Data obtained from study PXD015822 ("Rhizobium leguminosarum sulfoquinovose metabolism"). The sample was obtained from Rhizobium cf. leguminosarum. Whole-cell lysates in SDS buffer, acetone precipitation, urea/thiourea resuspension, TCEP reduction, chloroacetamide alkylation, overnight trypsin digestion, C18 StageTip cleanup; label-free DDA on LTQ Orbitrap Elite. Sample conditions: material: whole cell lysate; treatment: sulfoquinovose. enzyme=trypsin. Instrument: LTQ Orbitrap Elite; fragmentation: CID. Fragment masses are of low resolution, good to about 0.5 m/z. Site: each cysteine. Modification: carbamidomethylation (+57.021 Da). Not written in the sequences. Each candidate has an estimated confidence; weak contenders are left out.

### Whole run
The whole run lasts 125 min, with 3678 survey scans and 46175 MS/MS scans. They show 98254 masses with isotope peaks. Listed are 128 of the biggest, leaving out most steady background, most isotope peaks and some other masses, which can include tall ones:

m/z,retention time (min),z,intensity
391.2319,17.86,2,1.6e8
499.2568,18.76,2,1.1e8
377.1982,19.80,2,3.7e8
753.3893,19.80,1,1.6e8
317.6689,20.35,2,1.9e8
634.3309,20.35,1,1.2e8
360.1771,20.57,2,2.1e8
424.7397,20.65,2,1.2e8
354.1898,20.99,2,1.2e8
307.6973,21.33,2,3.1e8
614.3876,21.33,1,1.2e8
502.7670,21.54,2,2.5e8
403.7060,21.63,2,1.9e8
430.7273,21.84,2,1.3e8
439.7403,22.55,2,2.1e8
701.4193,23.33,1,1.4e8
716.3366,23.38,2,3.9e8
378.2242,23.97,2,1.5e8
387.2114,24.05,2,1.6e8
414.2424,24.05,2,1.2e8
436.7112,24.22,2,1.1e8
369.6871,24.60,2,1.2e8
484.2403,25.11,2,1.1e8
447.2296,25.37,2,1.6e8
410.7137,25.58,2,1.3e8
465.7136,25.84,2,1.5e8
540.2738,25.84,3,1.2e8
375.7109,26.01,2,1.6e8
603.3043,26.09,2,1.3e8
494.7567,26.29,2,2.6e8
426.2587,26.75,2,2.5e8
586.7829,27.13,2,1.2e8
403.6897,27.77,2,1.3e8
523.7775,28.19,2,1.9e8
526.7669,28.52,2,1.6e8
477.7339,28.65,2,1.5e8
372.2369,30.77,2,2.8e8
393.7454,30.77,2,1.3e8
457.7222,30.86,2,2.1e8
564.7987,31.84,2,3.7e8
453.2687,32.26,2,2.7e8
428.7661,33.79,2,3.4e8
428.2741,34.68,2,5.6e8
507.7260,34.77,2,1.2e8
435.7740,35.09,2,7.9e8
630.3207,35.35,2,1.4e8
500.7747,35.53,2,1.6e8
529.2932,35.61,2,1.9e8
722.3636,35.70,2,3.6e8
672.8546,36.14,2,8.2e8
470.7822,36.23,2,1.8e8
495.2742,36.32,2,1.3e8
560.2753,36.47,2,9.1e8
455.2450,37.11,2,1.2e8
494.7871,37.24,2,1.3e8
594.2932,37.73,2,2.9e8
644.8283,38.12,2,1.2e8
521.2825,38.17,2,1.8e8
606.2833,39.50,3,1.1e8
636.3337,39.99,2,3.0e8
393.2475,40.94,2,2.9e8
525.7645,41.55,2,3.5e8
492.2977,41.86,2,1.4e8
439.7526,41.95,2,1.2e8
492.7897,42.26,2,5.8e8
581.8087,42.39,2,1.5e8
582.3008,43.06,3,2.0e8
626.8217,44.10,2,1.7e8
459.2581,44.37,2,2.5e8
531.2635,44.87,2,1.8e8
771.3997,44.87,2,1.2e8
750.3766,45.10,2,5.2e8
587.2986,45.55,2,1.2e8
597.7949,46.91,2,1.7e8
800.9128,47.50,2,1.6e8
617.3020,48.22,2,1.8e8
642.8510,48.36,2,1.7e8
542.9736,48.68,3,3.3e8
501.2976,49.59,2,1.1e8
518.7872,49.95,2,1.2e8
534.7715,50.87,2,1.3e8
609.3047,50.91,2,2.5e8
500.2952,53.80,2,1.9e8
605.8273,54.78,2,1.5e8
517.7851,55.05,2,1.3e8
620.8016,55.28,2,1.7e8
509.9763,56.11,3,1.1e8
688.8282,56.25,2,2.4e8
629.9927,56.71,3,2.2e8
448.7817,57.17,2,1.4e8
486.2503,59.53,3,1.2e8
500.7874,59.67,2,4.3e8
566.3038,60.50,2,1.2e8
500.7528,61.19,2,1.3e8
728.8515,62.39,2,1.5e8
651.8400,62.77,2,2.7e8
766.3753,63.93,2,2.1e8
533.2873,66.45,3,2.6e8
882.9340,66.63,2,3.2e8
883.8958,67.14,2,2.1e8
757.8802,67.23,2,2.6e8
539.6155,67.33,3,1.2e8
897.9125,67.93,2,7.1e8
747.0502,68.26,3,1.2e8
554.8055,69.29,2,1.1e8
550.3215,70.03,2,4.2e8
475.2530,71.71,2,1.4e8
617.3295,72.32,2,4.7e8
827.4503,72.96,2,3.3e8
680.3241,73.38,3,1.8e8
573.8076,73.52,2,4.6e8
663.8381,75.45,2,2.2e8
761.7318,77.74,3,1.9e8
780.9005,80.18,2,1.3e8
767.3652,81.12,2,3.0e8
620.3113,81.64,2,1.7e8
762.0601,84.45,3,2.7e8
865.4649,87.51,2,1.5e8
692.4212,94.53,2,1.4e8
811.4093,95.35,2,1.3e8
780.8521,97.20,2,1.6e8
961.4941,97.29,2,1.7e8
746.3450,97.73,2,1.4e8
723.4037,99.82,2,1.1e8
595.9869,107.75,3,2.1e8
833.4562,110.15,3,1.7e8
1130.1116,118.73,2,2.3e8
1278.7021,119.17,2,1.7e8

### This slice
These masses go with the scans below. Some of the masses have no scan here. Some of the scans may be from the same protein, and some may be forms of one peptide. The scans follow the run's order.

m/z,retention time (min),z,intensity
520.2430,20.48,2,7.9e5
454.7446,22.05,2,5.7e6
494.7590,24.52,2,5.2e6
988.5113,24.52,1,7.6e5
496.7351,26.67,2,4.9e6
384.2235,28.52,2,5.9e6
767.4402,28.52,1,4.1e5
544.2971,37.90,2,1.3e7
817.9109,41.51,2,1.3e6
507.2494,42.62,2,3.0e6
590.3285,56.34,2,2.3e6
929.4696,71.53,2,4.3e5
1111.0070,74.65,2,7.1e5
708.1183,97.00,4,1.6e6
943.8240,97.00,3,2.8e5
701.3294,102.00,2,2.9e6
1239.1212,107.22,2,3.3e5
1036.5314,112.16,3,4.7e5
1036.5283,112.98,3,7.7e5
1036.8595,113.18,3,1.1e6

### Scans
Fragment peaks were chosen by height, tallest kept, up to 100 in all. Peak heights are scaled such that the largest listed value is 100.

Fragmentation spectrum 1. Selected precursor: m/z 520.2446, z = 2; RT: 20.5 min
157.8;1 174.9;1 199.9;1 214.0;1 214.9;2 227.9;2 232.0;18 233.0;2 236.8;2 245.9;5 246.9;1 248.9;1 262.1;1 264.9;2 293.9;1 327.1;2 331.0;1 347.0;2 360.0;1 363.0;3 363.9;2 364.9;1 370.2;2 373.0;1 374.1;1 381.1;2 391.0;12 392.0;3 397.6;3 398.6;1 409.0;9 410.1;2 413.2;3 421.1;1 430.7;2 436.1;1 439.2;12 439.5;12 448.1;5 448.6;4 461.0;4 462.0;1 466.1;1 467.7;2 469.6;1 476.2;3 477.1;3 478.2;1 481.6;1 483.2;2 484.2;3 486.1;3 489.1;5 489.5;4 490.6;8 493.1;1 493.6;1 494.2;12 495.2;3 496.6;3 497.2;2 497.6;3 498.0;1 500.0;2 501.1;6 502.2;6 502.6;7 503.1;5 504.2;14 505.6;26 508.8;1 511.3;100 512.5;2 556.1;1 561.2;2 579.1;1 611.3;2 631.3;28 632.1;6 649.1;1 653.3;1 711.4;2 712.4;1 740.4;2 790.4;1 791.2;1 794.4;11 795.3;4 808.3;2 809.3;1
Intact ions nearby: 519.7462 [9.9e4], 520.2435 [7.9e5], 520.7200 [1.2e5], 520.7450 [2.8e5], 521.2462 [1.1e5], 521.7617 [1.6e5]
Assignments: y2-NH3 (214.9); b3-H2O (227.9); y2 (232.0); b3 (245.9); y3 (347.0); a4 (381.1); b4-H2O (391.0); b4-H2O isotope (392.0); b4 (409.0); b4 isotope (410.1); y8-H2O^2+ (439.2); y4 (461.0); y4 isotope (462.0); a5 (494.2); y5-H2O (500.0); y5-NH3 (501.1); b5-H2O (504.2); prec-H2O^2+ (511.3); y6 (631.3); y6 isotope (632.1); y7 (794.4); y7 isotope (795.3); b8 (808.3); b8 isotope (809.3)
Likeliest peptide: SGTYIGNDGR (high)
Source protein: Lectin-like protein BA14k (A4U53_02075, A0A179BRW0, Rhizobium leguminosarum)

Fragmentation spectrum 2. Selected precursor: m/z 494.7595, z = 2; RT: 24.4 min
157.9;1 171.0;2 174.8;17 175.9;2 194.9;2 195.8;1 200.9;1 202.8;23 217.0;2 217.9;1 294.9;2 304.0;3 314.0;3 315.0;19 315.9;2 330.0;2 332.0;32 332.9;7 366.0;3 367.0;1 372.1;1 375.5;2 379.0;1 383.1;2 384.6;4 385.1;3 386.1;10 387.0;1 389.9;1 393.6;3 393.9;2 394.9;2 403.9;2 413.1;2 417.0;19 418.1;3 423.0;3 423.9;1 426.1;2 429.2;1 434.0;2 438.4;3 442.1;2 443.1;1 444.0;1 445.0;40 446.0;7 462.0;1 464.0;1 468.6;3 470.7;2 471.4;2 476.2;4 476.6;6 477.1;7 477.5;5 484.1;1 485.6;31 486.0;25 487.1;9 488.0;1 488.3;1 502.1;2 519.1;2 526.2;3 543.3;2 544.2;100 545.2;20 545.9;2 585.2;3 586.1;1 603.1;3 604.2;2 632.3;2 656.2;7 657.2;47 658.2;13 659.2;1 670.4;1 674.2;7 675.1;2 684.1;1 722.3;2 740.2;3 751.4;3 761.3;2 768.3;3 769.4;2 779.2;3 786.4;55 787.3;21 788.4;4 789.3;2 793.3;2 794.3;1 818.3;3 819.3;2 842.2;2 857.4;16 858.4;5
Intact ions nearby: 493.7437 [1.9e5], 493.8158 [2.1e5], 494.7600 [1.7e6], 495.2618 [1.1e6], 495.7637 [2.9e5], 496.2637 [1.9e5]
Assignments: a2 (174.8); b2 (202.8); a3 (304.0); b3-H2O (314.0); y3 (315.0); b3 (332.0); y4 (386.1); y4 isotope (387.0); y8^2+ (393.6); a4 (417.0); b4 (445.0); b4 isotope (446.0); prec-H2O^2+ (485.6); y5 (487.1); y5 isotope (488.0); b5 (502.1); y6-H2O (526.2); y6 (544.2); y6 isotope (545.2); b6-H2O (585.2); b6-H2O isotope (586.1); b6 (603.1); b7-H2O (656.2); y7 (657.2); y7 isotope (658.2); b7 (674.2); b7 isotope (675.1); y8-H2O (768.3); y8-H2O isotope (769.4); y8 (786.4); y8 isotope (787.3); y9 (857.4); y9 isotope (858.4)
Likeliest peptide: MAEIGTAPAK (high)
Source protein: Nucleoside hydrolase (DLJ82_3359, A0A2Z4YI07, Rhizobium leguminosarum)

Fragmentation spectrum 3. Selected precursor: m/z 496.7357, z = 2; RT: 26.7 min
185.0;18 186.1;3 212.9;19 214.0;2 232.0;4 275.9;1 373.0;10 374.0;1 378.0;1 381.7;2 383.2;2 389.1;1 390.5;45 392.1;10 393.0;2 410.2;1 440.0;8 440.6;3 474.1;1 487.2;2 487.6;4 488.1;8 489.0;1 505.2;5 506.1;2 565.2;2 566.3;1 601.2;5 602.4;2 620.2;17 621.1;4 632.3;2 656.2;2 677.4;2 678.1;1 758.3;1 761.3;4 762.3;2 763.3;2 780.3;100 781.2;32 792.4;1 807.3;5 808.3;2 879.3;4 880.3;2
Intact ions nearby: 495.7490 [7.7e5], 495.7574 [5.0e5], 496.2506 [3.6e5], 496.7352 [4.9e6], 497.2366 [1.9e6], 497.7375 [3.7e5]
Assignments: a2 (185.0); b2 (212.9); y2 (232.0); b3 (373.0); b3 isotope (374.0); y6^2+ (390.5); y3 (392.1); y3 isotope (393.0); y7^2+ (440.0); y4-H2O (487.2); prec-H2O^2+ (487.6); y4 (505.2); y4 isotope (506.1); b5 (601.2); b5 isotope (602.4); y5 (620.2); y5 isotope (621.1); b6 (761.3); b6 isotope (762.3); y6-NH3 (763.3); y6 (780.3); y6 isotope (781.2); y7 (879.3); y7 isotope (880.3)
Likeliest peptide: IVCDLCGR (high)
Source protein: a variant or close relative of Nucleoside hydrolase (DLJ82_3359, A0A2Z4YI07, Rhizobium leguminosarum)

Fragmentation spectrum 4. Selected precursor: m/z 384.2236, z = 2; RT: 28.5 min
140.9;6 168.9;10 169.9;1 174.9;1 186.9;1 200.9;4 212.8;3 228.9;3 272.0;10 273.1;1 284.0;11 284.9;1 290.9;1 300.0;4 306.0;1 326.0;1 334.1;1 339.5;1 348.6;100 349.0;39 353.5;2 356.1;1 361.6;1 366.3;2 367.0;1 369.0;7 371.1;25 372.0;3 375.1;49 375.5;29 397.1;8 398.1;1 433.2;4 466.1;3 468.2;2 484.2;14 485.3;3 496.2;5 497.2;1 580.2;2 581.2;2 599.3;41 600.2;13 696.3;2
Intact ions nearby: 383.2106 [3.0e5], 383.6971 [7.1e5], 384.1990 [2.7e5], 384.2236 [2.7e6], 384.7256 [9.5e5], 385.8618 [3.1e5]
Assignments: a2 (140.9); b2 (168.9); y2 (272.0); b3 (284.0); y5^2+ (300.0); y6^2+ (348.6); a4 (369.0); y3 (371.1); y3 isotope (372.0); prec-H2O^2+ (375.1); b4 (397.1); b4 isotope (398.1); y4 (484.2); y4 isotope (485.3); b5 (496.2); b5 isotope (497.2); y5-H2O (581.2); y5 (599.3); y5 isotope (600.2); y6 (696.3)
Likeliest peptide: APDIVPR (high)
Source protein: Nucleoside hydrolase (DLJ82_3359, A0A2Z4YI07, Rhizobium leguminosarum)

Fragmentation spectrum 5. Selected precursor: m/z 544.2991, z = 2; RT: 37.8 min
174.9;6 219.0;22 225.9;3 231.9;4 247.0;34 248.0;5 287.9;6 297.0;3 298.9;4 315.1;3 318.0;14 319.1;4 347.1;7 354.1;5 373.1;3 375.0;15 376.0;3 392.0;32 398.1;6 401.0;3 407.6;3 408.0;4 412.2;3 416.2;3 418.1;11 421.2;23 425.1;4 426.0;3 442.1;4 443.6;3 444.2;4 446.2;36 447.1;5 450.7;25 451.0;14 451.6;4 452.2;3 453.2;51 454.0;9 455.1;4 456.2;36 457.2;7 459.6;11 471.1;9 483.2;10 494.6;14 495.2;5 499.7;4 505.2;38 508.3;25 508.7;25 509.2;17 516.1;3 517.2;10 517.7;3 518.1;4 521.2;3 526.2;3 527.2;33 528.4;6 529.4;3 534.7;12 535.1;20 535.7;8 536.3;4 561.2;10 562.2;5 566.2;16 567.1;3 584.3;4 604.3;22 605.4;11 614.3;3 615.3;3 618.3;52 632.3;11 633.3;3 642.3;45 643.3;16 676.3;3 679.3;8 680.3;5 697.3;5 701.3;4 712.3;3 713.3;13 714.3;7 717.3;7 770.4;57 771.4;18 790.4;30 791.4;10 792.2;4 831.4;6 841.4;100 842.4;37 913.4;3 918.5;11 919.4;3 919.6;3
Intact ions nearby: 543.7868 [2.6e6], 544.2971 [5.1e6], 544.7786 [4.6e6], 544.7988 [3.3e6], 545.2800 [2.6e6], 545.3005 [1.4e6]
Assignments: b2 (247.0); b3 (318.0); a4 (347.1); b4 (375.0); b4 isotope (376.0); y9^2+ (421.2); b5 (446.2); b5 isotope (447.1); y4 (456.2); y4 isotope (457.2); y10^2+ (494.6); y5 (527.2); y5 isotope (528.4); prec-H2O^2+ (535.1); b6 (561.2); b6 isotope (562.2); b7-H2O (614.3); b7 (632.3); b7 isotope (633.3); y6 (642.3); y6 isotope (643.3); y7 (713.3); y7 isotope (714.3); y8 (770.4); y8 isotope (771.4); y9 (841.4); b10 (913.4)
Likeliest peptide: VFAGADAPIAR (high)
Source protein: Nucleoside hydrolase (DLJ82_3359, A0A2Z4YI07, Rhizobium leguminosarum)

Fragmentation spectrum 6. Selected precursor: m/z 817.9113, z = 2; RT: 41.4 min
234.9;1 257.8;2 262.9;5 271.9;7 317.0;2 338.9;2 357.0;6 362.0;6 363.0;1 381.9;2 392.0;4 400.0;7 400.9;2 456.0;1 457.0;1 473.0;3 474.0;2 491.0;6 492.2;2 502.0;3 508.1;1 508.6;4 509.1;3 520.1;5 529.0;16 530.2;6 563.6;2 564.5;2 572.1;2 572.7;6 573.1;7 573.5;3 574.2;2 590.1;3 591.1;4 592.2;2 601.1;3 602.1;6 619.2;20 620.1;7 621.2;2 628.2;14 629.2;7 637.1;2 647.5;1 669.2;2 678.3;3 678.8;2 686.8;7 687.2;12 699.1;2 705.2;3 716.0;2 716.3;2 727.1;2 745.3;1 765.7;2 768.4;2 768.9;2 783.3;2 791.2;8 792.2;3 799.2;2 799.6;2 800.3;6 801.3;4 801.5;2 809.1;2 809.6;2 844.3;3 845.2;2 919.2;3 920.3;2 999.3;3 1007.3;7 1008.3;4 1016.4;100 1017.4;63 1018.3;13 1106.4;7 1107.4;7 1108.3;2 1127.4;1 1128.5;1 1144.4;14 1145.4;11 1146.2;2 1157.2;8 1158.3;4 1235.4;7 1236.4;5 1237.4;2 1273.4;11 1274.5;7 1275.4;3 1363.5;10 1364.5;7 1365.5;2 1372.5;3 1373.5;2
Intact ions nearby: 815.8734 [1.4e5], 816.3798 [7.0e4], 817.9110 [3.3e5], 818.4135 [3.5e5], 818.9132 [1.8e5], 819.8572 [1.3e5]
Assignments: b2 (262.9); y2 (271.9); b3 (362.0); b3 isotope (363.0); y3 (400.0); y3 isotope (400.9); b4-H2O (473.0); b4 (491.0); b4 isotope (492.2); y8^2+ (508.6); y4 (529.0); y4 isotope (530.2); y9^2+ (572.7); a5 (591.1); b5-H2O (601.1); b5-NH3 (602.1); b5 (619.2); b5 isotope (620.1); y5 (628.2); y5 isotope (629.2); y11^2+ (687.2); y6 (791.2); y6 isotope (792.2); b7 (844.3); b7 isotope (845.2); y7 (919.2); y7 isotope (920.3); y8-NH3 (999.3); b8 (1007.3); b8 isotope (1008.3); y8 (1016.4); y8 isotope (1017.4); b9 (1106.4); y9 (1144.4); y9 isotope (1145.4); b10 (1235.4); b10 isotope (1236.4); y10 (1273.4); y10 isotope (1274.5); b11 (1363.5); b11 isotope (1364.5); y11 (1372.5); y11 isotope (1373.5)
Likeliest peptide: VYVEQPQYVEQPR (high)
Source protein: Lectin-like protein BA14k (A4U53_02075, A0A179BRW0, Rhizobium leguminosarum)

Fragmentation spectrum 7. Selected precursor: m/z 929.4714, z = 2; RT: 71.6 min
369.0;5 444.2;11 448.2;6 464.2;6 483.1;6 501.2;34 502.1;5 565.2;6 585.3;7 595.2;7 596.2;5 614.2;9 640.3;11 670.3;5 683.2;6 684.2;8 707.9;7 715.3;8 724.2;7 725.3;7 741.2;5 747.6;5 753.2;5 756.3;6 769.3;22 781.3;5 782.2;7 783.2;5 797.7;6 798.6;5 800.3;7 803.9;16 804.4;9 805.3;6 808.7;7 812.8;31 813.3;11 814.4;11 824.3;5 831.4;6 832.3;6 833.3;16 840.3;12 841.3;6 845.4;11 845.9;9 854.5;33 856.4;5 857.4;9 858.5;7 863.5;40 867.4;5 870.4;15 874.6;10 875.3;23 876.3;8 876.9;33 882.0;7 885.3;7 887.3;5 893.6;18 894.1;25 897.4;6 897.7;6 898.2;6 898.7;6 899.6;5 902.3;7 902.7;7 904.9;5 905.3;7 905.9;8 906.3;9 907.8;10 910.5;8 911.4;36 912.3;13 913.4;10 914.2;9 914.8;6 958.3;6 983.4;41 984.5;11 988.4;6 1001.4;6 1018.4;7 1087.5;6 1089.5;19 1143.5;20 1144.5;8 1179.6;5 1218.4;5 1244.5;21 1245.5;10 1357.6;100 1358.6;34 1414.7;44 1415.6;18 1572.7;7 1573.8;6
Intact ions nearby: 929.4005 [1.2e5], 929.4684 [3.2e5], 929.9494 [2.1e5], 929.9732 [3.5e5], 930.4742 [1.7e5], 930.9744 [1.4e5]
Assignments: y4 (444.2); y5 (501.2); y5 isotope (502.1); y6 (614.2); b6 (670.3); y7 (715.3); b7 (769.3); b15^2+ (812.8); y8-H2O (857.4); b16^2+ (863.5); b8 (870.4); y8 (875.3); y8 isotope (876.3); b9 (983.4); b9 isotope (984.5); y9 (988.4); y10 (1089.5); b10 (1143.5); b10 isotope (1144.5); b11 (1244.5); b11 isotope (1245.5); b12 (1357.6); b12 isotope (1358.6); b13 (1414.7); b13 isotope (1415.6); y15 (1572.7); y15 isotope (1573.8)
Likeliest peptide: REPEGTVTLCTLGPLTN (high)
Source protein: Nucleoside hydrolase (DLJ82_3359, A0A2Z4YI07, Rhizobium leguminosarum)

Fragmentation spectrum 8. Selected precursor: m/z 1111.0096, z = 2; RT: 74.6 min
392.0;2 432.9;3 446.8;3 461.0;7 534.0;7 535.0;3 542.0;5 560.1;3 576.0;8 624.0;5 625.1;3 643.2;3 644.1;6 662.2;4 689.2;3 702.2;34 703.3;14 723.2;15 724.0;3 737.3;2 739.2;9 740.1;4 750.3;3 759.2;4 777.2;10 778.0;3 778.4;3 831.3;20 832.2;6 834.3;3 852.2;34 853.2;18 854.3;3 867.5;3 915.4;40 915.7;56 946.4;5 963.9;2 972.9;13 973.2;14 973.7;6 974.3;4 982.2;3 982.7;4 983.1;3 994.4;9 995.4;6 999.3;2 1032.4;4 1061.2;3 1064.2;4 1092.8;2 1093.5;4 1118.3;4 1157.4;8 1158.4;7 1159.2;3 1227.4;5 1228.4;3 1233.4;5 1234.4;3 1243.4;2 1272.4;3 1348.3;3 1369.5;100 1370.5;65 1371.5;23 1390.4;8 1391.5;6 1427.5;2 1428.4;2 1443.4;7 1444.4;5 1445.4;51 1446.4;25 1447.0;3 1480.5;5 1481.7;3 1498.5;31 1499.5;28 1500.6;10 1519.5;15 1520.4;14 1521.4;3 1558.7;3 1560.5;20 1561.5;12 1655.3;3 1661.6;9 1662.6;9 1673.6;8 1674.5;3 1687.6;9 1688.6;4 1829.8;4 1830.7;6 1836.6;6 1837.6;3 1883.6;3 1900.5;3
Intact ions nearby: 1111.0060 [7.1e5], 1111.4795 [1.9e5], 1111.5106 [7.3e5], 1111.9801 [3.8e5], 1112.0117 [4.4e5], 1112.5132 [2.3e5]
Assignments: b3 (392.0); b5 (560.1); y6 (702.2); y6 isotope (703.3); b6 (723.2); b6 isotope (724.0); y7 (831.3); y7 isotope (832.2); b7-H2O (834.3); b7 (852.2); b7 isotope (853.2); y15^2+ (915.7); y16^2+ (973.2); y8 (994.4); y8 isotope (995.4); b9 (1064.2); y9 (1157.4); b10 (1227.4); b10 isotope (1228.4); y10 (1272.4); y11 (1369.5); y11 isotope (1370.5); b11 (1390.4); b11 isotope (1391.5); y12-H2O (1480.5); y12-H2O isotope (1481.7); y12 (1498.5); y12 isotope (1499.5); b12 (1519.5); b12 isotope (1520.4); y13 (1661.6); y13 isotope (1662.6); b14 (1687.6); b14 isotope (1688.6); y15 (1829.8); b16 (1883.6)
Likeliest peptide: YIDPAYEPDYYEPAPVYR (high)
Source protein: Lectin-like protein BA14k (A4U53_02075, A0A179BRW0, Rhizobium leguminosarum)

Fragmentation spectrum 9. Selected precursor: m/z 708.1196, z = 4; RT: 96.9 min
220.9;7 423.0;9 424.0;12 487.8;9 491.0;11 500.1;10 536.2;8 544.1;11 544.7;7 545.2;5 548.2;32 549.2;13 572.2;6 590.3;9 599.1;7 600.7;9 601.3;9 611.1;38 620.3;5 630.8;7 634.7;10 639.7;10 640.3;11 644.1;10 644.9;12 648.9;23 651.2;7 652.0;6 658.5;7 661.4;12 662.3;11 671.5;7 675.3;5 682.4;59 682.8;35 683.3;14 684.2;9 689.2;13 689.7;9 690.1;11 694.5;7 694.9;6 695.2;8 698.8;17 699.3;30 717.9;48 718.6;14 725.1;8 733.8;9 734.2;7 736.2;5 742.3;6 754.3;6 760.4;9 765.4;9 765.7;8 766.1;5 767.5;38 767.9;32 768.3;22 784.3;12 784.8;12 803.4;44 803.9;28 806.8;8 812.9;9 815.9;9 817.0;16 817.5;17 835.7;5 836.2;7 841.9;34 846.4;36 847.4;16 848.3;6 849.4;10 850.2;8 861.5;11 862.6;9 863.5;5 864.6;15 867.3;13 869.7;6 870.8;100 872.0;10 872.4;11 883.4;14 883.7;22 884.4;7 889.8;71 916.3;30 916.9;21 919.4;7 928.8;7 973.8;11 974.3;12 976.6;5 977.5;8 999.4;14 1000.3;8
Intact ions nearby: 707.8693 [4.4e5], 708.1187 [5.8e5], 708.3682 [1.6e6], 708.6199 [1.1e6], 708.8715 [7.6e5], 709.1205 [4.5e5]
Assignments: b4 (423.0); y16^3+ (611.1); y5 (620.3); b13^2+ (648.9); y11^2+ (682.4); y12^2+ (717.9); b15^2+ (733.8); y13^2+ (767.5); y22^3+ (803.4); y14^2+ (817.0); y23^3+ (841.9); y7 (846.4); y7 isotope (847.4); y24^3+ (870.8); y25^3+ (889.8); y16^2+ (916.3); y17^2+ (973.8); b10 (999.4); b10 isotope (1000.3)
Likeliest peptide: YGSDGGPLHDPTVVAYLLKPELFQGR (high)
Source protein: Nucleoside hydrolase (DLJ82_3359, A0A2Z4YI07, Rhizobium leguminosarum)

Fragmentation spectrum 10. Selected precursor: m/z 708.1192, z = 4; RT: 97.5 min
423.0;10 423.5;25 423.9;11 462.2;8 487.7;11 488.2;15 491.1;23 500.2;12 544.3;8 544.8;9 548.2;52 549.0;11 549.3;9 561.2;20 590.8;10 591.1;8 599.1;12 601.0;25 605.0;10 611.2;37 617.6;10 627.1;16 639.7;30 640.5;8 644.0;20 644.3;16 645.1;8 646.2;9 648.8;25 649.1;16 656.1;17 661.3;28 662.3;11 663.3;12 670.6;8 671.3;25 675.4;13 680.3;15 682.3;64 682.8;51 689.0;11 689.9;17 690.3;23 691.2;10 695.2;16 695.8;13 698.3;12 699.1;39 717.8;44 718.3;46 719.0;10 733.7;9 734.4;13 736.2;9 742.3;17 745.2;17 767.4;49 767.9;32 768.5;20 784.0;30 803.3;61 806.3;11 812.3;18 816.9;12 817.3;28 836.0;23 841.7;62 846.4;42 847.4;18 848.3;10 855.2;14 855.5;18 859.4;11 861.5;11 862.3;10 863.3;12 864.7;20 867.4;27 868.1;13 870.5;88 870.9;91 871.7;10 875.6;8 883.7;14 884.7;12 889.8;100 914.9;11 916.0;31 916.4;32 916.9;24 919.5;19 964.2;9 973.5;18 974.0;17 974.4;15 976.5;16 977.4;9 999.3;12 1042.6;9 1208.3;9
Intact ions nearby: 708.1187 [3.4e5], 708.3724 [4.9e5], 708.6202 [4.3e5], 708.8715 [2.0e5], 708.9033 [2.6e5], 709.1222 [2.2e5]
The same precursor as scan 9. Shared peaks include that scan's y13^2+, y16^2+, y16^3+, y17^2+, y22^3+, y23^3+, y24^3+ and y25^3+.
Assignments: b4 (423.0); b5-H2O (462.2); y16^3+ (611.2); b13^2+ (648.8); b14^2+ (698.3); y13^2+ (767.4); y22^3+ (803.3); y23^3+ (841.7); y7 (846.4); y7 isotope (847.4); y24^3+ (870.9); y25^3+ (889.8); y16^2+ (916.4); y17^2+ (973.5); b10 (999.3)
Likeliest peptide: YGSDGGPLHDPTVVAYLLKPELFQGR (high)
Source protein: Nucleoside hydrolase (DLJ82_3359, A0A2Z4YI07, Rhizobium leguminosarum)

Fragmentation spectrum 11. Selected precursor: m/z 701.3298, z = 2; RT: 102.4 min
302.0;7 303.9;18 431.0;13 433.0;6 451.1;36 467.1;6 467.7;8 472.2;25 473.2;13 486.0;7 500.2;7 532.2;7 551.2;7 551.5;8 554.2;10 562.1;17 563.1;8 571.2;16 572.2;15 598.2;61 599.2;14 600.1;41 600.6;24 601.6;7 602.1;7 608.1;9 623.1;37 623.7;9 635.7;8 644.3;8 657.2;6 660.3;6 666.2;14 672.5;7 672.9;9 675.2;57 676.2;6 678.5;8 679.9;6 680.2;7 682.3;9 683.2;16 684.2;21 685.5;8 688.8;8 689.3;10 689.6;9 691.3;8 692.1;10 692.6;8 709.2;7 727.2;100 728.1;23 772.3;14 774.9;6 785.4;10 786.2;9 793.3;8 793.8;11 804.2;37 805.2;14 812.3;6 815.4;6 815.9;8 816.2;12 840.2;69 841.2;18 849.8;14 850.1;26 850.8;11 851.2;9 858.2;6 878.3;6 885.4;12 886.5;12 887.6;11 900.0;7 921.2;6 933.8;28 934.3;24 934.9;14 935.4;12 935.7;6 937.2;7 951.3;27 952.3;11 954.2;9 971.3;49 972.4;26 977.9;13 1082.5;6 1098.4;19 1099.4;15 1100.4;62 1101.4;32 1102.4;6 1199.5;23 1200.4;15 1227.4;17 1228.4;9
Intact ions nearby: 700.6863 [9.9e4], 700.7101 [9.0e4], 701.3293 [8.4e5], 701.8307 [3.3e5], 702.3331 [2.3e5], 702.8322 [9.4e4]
Assignments: b3 (302.0); y2 (303.9); b4 (431.0); y3-H2O (433.0); y3 (451.1); b5 (562.1); b5 isotope (563.1); y4 (598.2); y4 isotope (599.2); y9^2+ (600.1); b6-H2O (657.2); b6 (675.2); b6 isotope (676.2); prec-H2O^2+ (692.1); y5-H2O (709.2); y5 (727.2); y5 isotope (728.1); b7 (804.2); b7 isotope (805.2); y6 (840.2); y6 isotope (841.2); b8 (951.3); b8 isotope (952.3); y7 (971.3); y7 isotope (972.4); y8-H2O (1082.5); b9 (1098.4); b9 isotope (1099.4); y8 (1100.4); y8 isotope (1101.4); y9 (1199.5); y9 isotope (1200.4); b10 (1227.4); b10 isotope (1228.4)
Likeliest peptide: AMVEMLEFFER (high)
Source protein: Nucleoside hydrolase (DLJ82_3359, A0A2Z4YI07, Rhizobium leguminosarum)

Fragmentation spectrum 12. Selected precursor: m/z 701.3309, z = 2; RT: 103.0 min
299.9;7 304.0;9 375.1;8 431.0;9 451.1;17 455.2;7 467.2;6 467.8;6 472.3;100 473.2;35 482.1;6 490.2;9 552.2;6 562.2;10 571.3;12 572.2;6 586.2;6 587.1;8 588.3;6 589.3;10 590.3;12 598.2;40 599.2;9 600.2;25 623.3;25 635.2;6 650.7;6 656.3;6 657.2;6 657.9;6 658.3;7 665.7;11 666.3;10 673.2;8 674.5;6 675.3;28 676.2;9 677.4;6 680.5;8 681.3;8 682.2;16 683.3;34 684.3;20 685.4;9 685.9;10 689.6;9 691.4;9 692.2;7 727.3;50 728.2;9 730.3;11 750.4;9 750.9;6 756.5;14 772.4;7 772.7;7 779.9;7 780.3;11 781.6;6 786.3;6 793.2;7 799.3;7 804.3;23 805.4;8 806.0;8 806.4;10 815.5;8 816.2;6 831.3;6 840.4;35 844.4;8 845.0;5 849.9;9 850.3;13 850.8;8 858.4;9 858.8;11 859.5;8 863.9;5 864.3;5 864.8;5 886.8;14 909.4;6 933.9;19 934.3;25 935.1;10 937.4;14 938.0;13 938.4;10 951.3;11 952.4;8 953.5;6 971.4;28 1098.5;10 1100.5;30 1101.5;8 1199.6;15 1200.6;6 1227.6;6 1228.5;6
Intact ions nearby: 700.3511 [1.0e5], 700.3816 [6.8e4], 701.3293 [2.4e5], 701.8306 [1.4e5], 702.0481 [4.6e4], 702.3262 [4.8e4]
Same precursor as scan 11. The peaks in common include scan 11's y2, y3, y4, y5, y6, y7, y8 and y9.
Assignments: y2 (304.0); b4 (431.0); y3 (451.1); b5 (562.2); y4 (598.2); y4 isotope (599.2); b6 (675.3); b6 isotope (676.2); y5 (727.3); y5 isotope (728.2); b7-H2O (786.3); b7 (804.3); b7 isotope (805.4); y6 (840.4); b8 (951.3); b8 isotope (952.4); y7 (971.4); b9 (1098.5); y8 (1100.5); y8 isotope (1101.5); y9 (1199.6); y9 isotope (1200.6); b10 (1227.6)
Likeliest peptide: AMVEMLEFFER (high)
Source protein: Nucleoside hydrolase (DLJ82_3359, A0A2Z4YI07, Rhizobium leguminosarum)

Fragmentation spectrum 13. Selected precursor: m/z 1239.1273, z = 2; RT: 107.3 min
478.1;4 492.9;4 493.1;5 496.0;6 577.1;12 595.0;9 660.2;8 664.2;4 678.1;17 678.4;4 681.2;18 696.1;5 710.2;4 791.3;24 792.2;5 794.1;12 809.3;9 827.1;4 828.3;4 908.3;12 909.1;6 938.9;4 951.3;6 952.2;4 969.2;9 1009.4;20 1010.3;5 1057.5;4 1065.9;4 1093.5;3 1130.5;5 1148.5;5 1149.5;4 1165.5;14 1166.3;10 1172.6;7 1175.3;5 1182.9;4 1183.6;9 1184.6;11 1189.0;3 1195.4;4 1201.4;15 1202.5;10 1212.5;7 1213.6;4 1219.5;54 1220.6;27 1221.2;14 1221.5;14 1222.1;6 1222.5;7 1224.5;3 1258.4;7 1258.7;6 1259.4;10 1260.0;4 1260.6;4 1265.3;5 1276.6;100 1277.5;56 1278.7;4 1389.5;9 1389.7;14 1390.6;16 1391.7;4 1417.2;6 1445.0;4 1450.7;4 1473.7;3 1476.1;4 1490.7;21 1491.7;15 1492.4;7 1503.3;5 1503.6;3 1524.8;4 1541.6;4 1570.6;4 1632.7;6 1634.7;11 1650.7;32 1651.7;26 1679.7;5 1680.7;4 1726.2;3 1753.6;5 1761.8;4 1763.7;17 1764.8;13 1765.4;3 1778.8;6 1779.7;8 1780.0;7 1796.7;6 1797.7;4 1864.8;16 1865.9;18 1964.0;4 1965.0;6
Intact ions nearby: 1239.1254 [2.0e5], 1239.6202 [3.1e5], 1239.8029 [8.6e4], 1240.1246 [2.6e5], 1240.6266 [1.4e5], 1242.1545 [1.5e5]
Assignments: y4 (493.1); b6-H2O (595.0); y6-NH3 (664.2); y6 (681.2); b7-H2O (696.1); b8-H2O (809.3); y8 (908.3); b9-H2O (969.2); y9 (1009.4); y9 isotope (1010.3); y22-H2O^2+ (1165.5); b11 (1201.4); y11 (1219.5); y11 isotope (1220.6); b12 (1258.4); y12-NH3 (1259.4); y12 (1276.6); y12 isotope (1277.5); y13 (1389.7); b14-H2O (1450.7); y14-NH3 (1473.7); y14 (1490.7); y14 isotope (1491.7); a15 (1541.6); y15-H2O (1632.7); y15 (1650.7); y15 isotope (1651.7); y16 (1763.7); y16 isotope (1764.8); b17-H2O (1778.8); b17-NH3 (1779.7); b17 (1796.7); b17 isotope (1797.7); y17 (1864.8); y17 isotope (1865.9); y18 (1964.0); y18 isotope (1965.0)
Likeliest peptide: EPEGTVTLCTLGPLTNIGMAFQK (high)
Source protein: Nucleoside hydrolase (DLJ82_3359, A0A2Z4YI07, Rhizobium leguminosarum)

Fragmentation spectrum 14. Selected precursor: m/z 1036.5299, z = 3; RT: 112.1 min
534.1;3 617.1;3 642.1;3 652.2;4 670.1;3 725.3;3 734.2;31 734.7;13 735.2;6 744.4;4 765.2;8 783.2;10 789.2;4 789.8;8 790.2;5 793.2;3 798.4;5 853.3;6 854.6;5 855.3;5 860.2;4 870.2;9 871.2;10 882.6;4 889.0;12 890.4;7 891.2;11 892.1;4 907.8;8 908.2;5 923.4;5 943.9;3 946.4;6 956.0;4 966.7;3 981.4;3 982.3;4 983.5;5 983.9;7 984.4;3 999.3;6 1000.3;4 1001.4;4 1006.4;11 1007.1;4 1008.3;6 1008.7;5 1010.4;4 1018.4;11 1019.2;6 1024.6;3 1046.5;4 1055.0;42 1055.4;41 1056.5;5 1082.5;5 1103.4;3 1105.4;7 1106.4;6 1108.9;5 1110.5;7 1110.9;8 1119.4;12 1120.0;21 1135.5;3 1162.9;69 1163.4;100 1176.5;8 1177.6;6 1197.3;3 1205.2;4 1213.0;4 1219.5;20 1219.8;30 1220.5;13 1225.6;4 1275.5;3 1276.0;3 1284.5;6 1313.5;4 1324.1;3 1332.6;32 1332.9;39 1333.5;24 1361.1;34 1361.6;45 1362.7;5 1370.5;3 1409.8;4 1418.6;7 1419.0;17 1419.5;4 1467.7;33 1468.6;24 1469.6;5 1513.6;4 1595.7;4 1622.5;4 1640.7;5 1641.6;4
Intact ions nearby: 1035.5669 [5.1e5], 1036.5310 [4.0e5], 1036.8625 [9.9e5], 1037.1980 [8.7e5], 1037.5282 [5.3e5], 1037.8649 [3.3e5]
Assignments: b7-H2O (652.2); b7 (670.1); y13^2+ (734.2); y6 (744.4); b8-H2O (765.2); b8 (783.2); y14-NH3^2+ or y14-H2O^2+ (789.8); y14^2+ (798.4); b9 (870.2); b18-H2O^2+ or y24^3+ (889.0); y16^2+ (890.4); y7 (891.2); y7 isotope (892.1); y17^2+ (956.0); b10 (999.3); b10 isotope (1000.3); y8 (1006.4); y19^2+ (1055.0); y9 (1105.4); y9 isotope (1106.4); b22^2+ (1108.9); y20^2+ (1120.0); y21^2+ (1163.4); y10 (1176.5); y10 isotope (1177.6); b12 (1197.3); y22^2+ (1219.8); y11 (1313.5); y24^2+ (1332.9); y25^2+ (1361.6); y12 (1370.5); y26^2+ (1419.0); y13 (1467.7); y13 isotope (1468.6); y14 (1595.7); b16 (1640.7); b16 isotope (1641.6)
Likeliest peptide: TGLDGPELSEPTMALQPGHAVDFIIETLR (high)
Source protein: Nucleoside hydrolase (DLJ82_3359, A0A2Z4YI07, Rhizobium leguminosarum)

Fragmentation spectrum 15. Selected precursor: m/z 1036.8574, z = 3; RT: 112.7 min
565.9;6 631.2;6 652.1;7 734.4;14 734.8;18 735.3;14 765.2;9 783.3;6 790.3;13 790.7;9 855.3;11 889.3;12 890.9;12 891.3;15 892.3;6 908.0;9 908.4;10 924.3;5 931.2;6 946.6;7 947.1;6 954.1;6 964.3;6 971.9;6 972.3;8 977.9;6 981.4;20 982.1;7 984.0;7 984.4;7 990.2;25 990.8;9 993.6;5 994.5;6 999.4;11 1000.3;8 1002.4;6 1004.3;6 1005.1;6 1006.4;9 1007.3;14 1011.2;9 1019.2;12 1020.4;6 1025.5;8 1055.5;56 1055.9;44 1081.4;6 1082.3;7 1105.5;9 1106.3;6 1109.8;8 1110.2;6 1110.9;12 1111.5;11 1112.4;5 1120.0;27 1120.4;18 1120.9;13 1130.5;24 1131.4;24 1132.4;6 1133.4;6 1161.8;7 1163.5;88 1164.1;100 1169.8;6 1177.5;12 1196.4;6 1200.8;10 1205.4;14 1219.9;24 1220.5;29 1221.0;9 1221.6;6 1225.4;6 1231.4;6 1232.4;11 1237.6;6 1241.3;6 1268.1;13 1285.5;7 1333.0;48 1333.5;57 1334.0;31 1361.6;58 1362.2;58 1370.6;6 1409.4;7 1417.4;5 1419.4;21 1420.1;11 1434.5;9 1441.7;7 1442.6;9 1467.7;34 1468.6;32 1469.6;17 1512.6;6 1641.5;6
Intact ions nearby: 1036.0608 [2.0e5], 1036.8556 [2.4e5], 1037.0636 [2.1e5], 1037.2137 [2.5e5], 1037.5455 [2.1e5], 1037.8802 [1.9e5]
Compared with scan 14, the neutral mass is about 0.98 Da heavier. Recurring here: that scan's y8, y9, y12, y16^2+, y19^2+, y20^2+, y25^2+ and y26^2+.
Assignments: b8 (783.3); y15^2+ (855.3); y24^3+ or b18-H2O^2+ (889.3); y16^2+ (890.9); y25^3+ (908.4); b10-H2O (981.4); b10 (999.4); b10 isotope (1000.3); b20^2+ (1002.4); y8 (1006.4); y18^2+ (1007.3); y19^2+ (1055.5); y9 (1105.5); y9 isotope (1106.3); b22^2+ (1109.8); y20^2+ (1120.0); y21^2+ (1164.1); y22^2+ (1220.5); y24^2+ (1333.5); y25^2+ (1361.6); y12 (1370.6); y26^2+ (1419.4); y13 or b28^2+ (1467.7)
Likeliest peptide: TGLDGPELSEPTMALQ[+0.9840]PGHAVDFIIETLR (fairly high)
Source protein: Nucleoside hydrolase (DLJ82_3359, A0A2Z4YI07, Rhizobium leguminosarum)

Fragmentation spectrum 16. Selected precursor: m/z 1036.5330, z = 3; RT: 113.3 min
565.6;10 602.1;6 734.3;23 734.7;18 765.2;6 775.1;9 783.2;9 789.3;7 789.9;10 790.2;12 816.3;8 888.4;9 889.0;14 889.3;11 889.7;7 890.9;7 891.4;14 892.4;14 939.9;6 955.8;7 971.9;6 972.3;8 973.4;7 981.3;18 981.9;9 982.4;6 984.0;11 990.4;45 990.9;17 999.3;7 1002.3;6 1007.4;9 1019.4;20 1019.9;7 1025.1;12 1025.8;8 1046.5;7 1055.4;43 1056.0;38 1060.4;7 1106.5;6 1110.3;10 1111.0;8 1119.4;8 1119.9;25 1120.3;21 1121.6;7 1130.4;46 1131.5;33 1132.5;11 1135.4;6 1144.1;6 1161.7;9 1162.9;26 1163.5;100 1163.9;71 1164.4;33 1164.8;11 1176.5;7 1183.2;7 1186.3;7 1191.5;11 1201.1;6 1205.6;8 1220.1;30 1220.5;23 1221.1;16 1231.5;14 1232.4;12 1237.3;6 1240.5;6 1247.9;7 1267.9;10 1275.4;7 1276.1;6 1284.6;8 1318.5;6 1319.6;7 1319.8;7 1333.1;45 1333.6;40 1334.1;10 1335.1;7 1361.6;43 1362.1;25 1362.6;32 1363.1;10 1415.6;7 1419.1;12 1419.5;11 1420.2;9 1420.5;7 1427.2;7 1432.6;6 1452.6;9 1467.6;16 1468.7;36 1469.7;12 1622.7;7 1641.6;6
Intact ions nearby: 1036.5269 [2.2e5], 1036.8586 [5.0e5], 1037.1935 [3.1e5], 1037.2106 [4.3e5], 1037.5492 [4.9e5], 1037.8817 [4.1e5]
Same precursor as scan 14. Shared peaks include that scan's y13^2+, y19^2+, y20^2+, y21^2+, y22^2+, y24^2+, y25^2+ and y26^2+.
Assignments: y13^2+ (734.7); b8 (783.2); y24^3+ or b18-H2O^2+ (889.0); y7 (891.4); y27^3+ (984.0); b10 (999.3); y19^2+ (1055.4); y20^2+ (1119.9); y21^2+ (1163.5); y22^2+ (1220.1); y23^2+ (1284.6); y24^2+ (1333.1); y25^2+ (1361.6); y26^2+ (1419.1); y13 or b28^2+ (1467.6)
Likeliest peptide: TGLDGPELSEPTMALQPGHAVDFIIETLR (fairly high)
Source protein: Nucleoside hydrolase (DLJ82_3359, A0A2Z4YI07, Rhizobium leguminosarum)

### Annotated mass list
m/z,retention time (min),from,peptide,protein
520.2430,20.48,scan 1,SGTYIGNDGR,Lectin-like protein BA14k (A0A179BRW0)
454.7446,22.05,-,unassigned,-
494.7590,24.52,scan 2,MAEIGTAPAK,Nucleoside hydrolase (A0A2Z4YI07)
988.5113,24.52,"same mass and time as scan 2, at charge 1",MAEIGTAPAK,Nucleoside hydrolase (A0A2Z4YI07)
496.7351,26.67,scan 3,IVCDLCGR,a variant or close relative of Nucleoside hydrolase (A0A2Z4YI07)
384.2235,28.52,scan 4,APDIVPR,Nucleoside hydrolase (A0A2Z4YI07)
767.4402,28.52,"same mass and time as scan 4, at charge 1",APDIVPR,Nucleoside hydrolase (A0A2Z4YI07)
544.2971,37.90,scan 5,VFAGADAPIAR,Nucleoside hydrolase (A0A2Z4YI07)
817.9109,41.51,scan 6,VYVEQPQYVEQPR,Lectin-like protein BA14k (A0A179BRW0)
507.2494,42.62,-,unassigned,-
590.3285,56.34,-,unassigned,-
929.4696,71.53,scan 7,REPEGTVTLCTLGPLTN,Nucleoside hydrolase (A0A2Z4YI07)
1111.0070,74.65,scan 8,YIDPAYEPDYYEPAPVYR,Lectin-like protein BA14k (A0A179BRW0)
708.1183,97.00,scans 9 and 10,YGSDGGPLHDPTVVAYLLKPELFQGR,Nucleoside hydrolase (A0A2Z4YI07)
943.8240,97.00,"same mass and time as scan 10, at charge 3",YGSDGGPLHDPTVVAYLLKPELFQGR,Nucleoside hydrolase (A0A2Z4YI07)
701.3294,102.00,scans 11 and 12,AMVEMLEFFER,Nucleoside hydrolase (A0A2Z4YI07)
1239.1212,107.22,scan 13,EPEGTVTLCTLGPLTNIGMAFQK,Nucleoside hydrolase (A0A2Z4YI07)
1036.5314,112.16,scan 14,TGLDGPELSEPTMALQPGHAVDFIIETLR,Nucleoside hydrolase (A0A2Z4YI07)
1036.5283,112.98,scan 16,TGLDGPELSEPTMALQPGHAVDFIIETLR,Nucleoside hydrolase (A0A2Z4YI07)
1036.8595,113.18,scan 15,TGLDGPELSEPTMALQ[+0.9840]PGHAVDFIIETLR,Nucleoside hydrolase (A0A2Z4YI07)

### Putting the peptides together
- Scans 1, 6 and 8: 3 peptides of Lectin-like protein BA14k (A4U53_02075, A0A179BRW0, Rhizobium leguminosarum). These scans cover residues 75-92, 97-109 and 140-149 of its 156 residues.
- Scans 2, 3, 4, 5, 7, 9, 10, 11, 12, 13, 14, 15 and 16: 9 peptides of Nucleoside hydrolase (DLJ82_3359, A0A2Z4YI07, Rhizobium leguminosarum) or of its close relatives.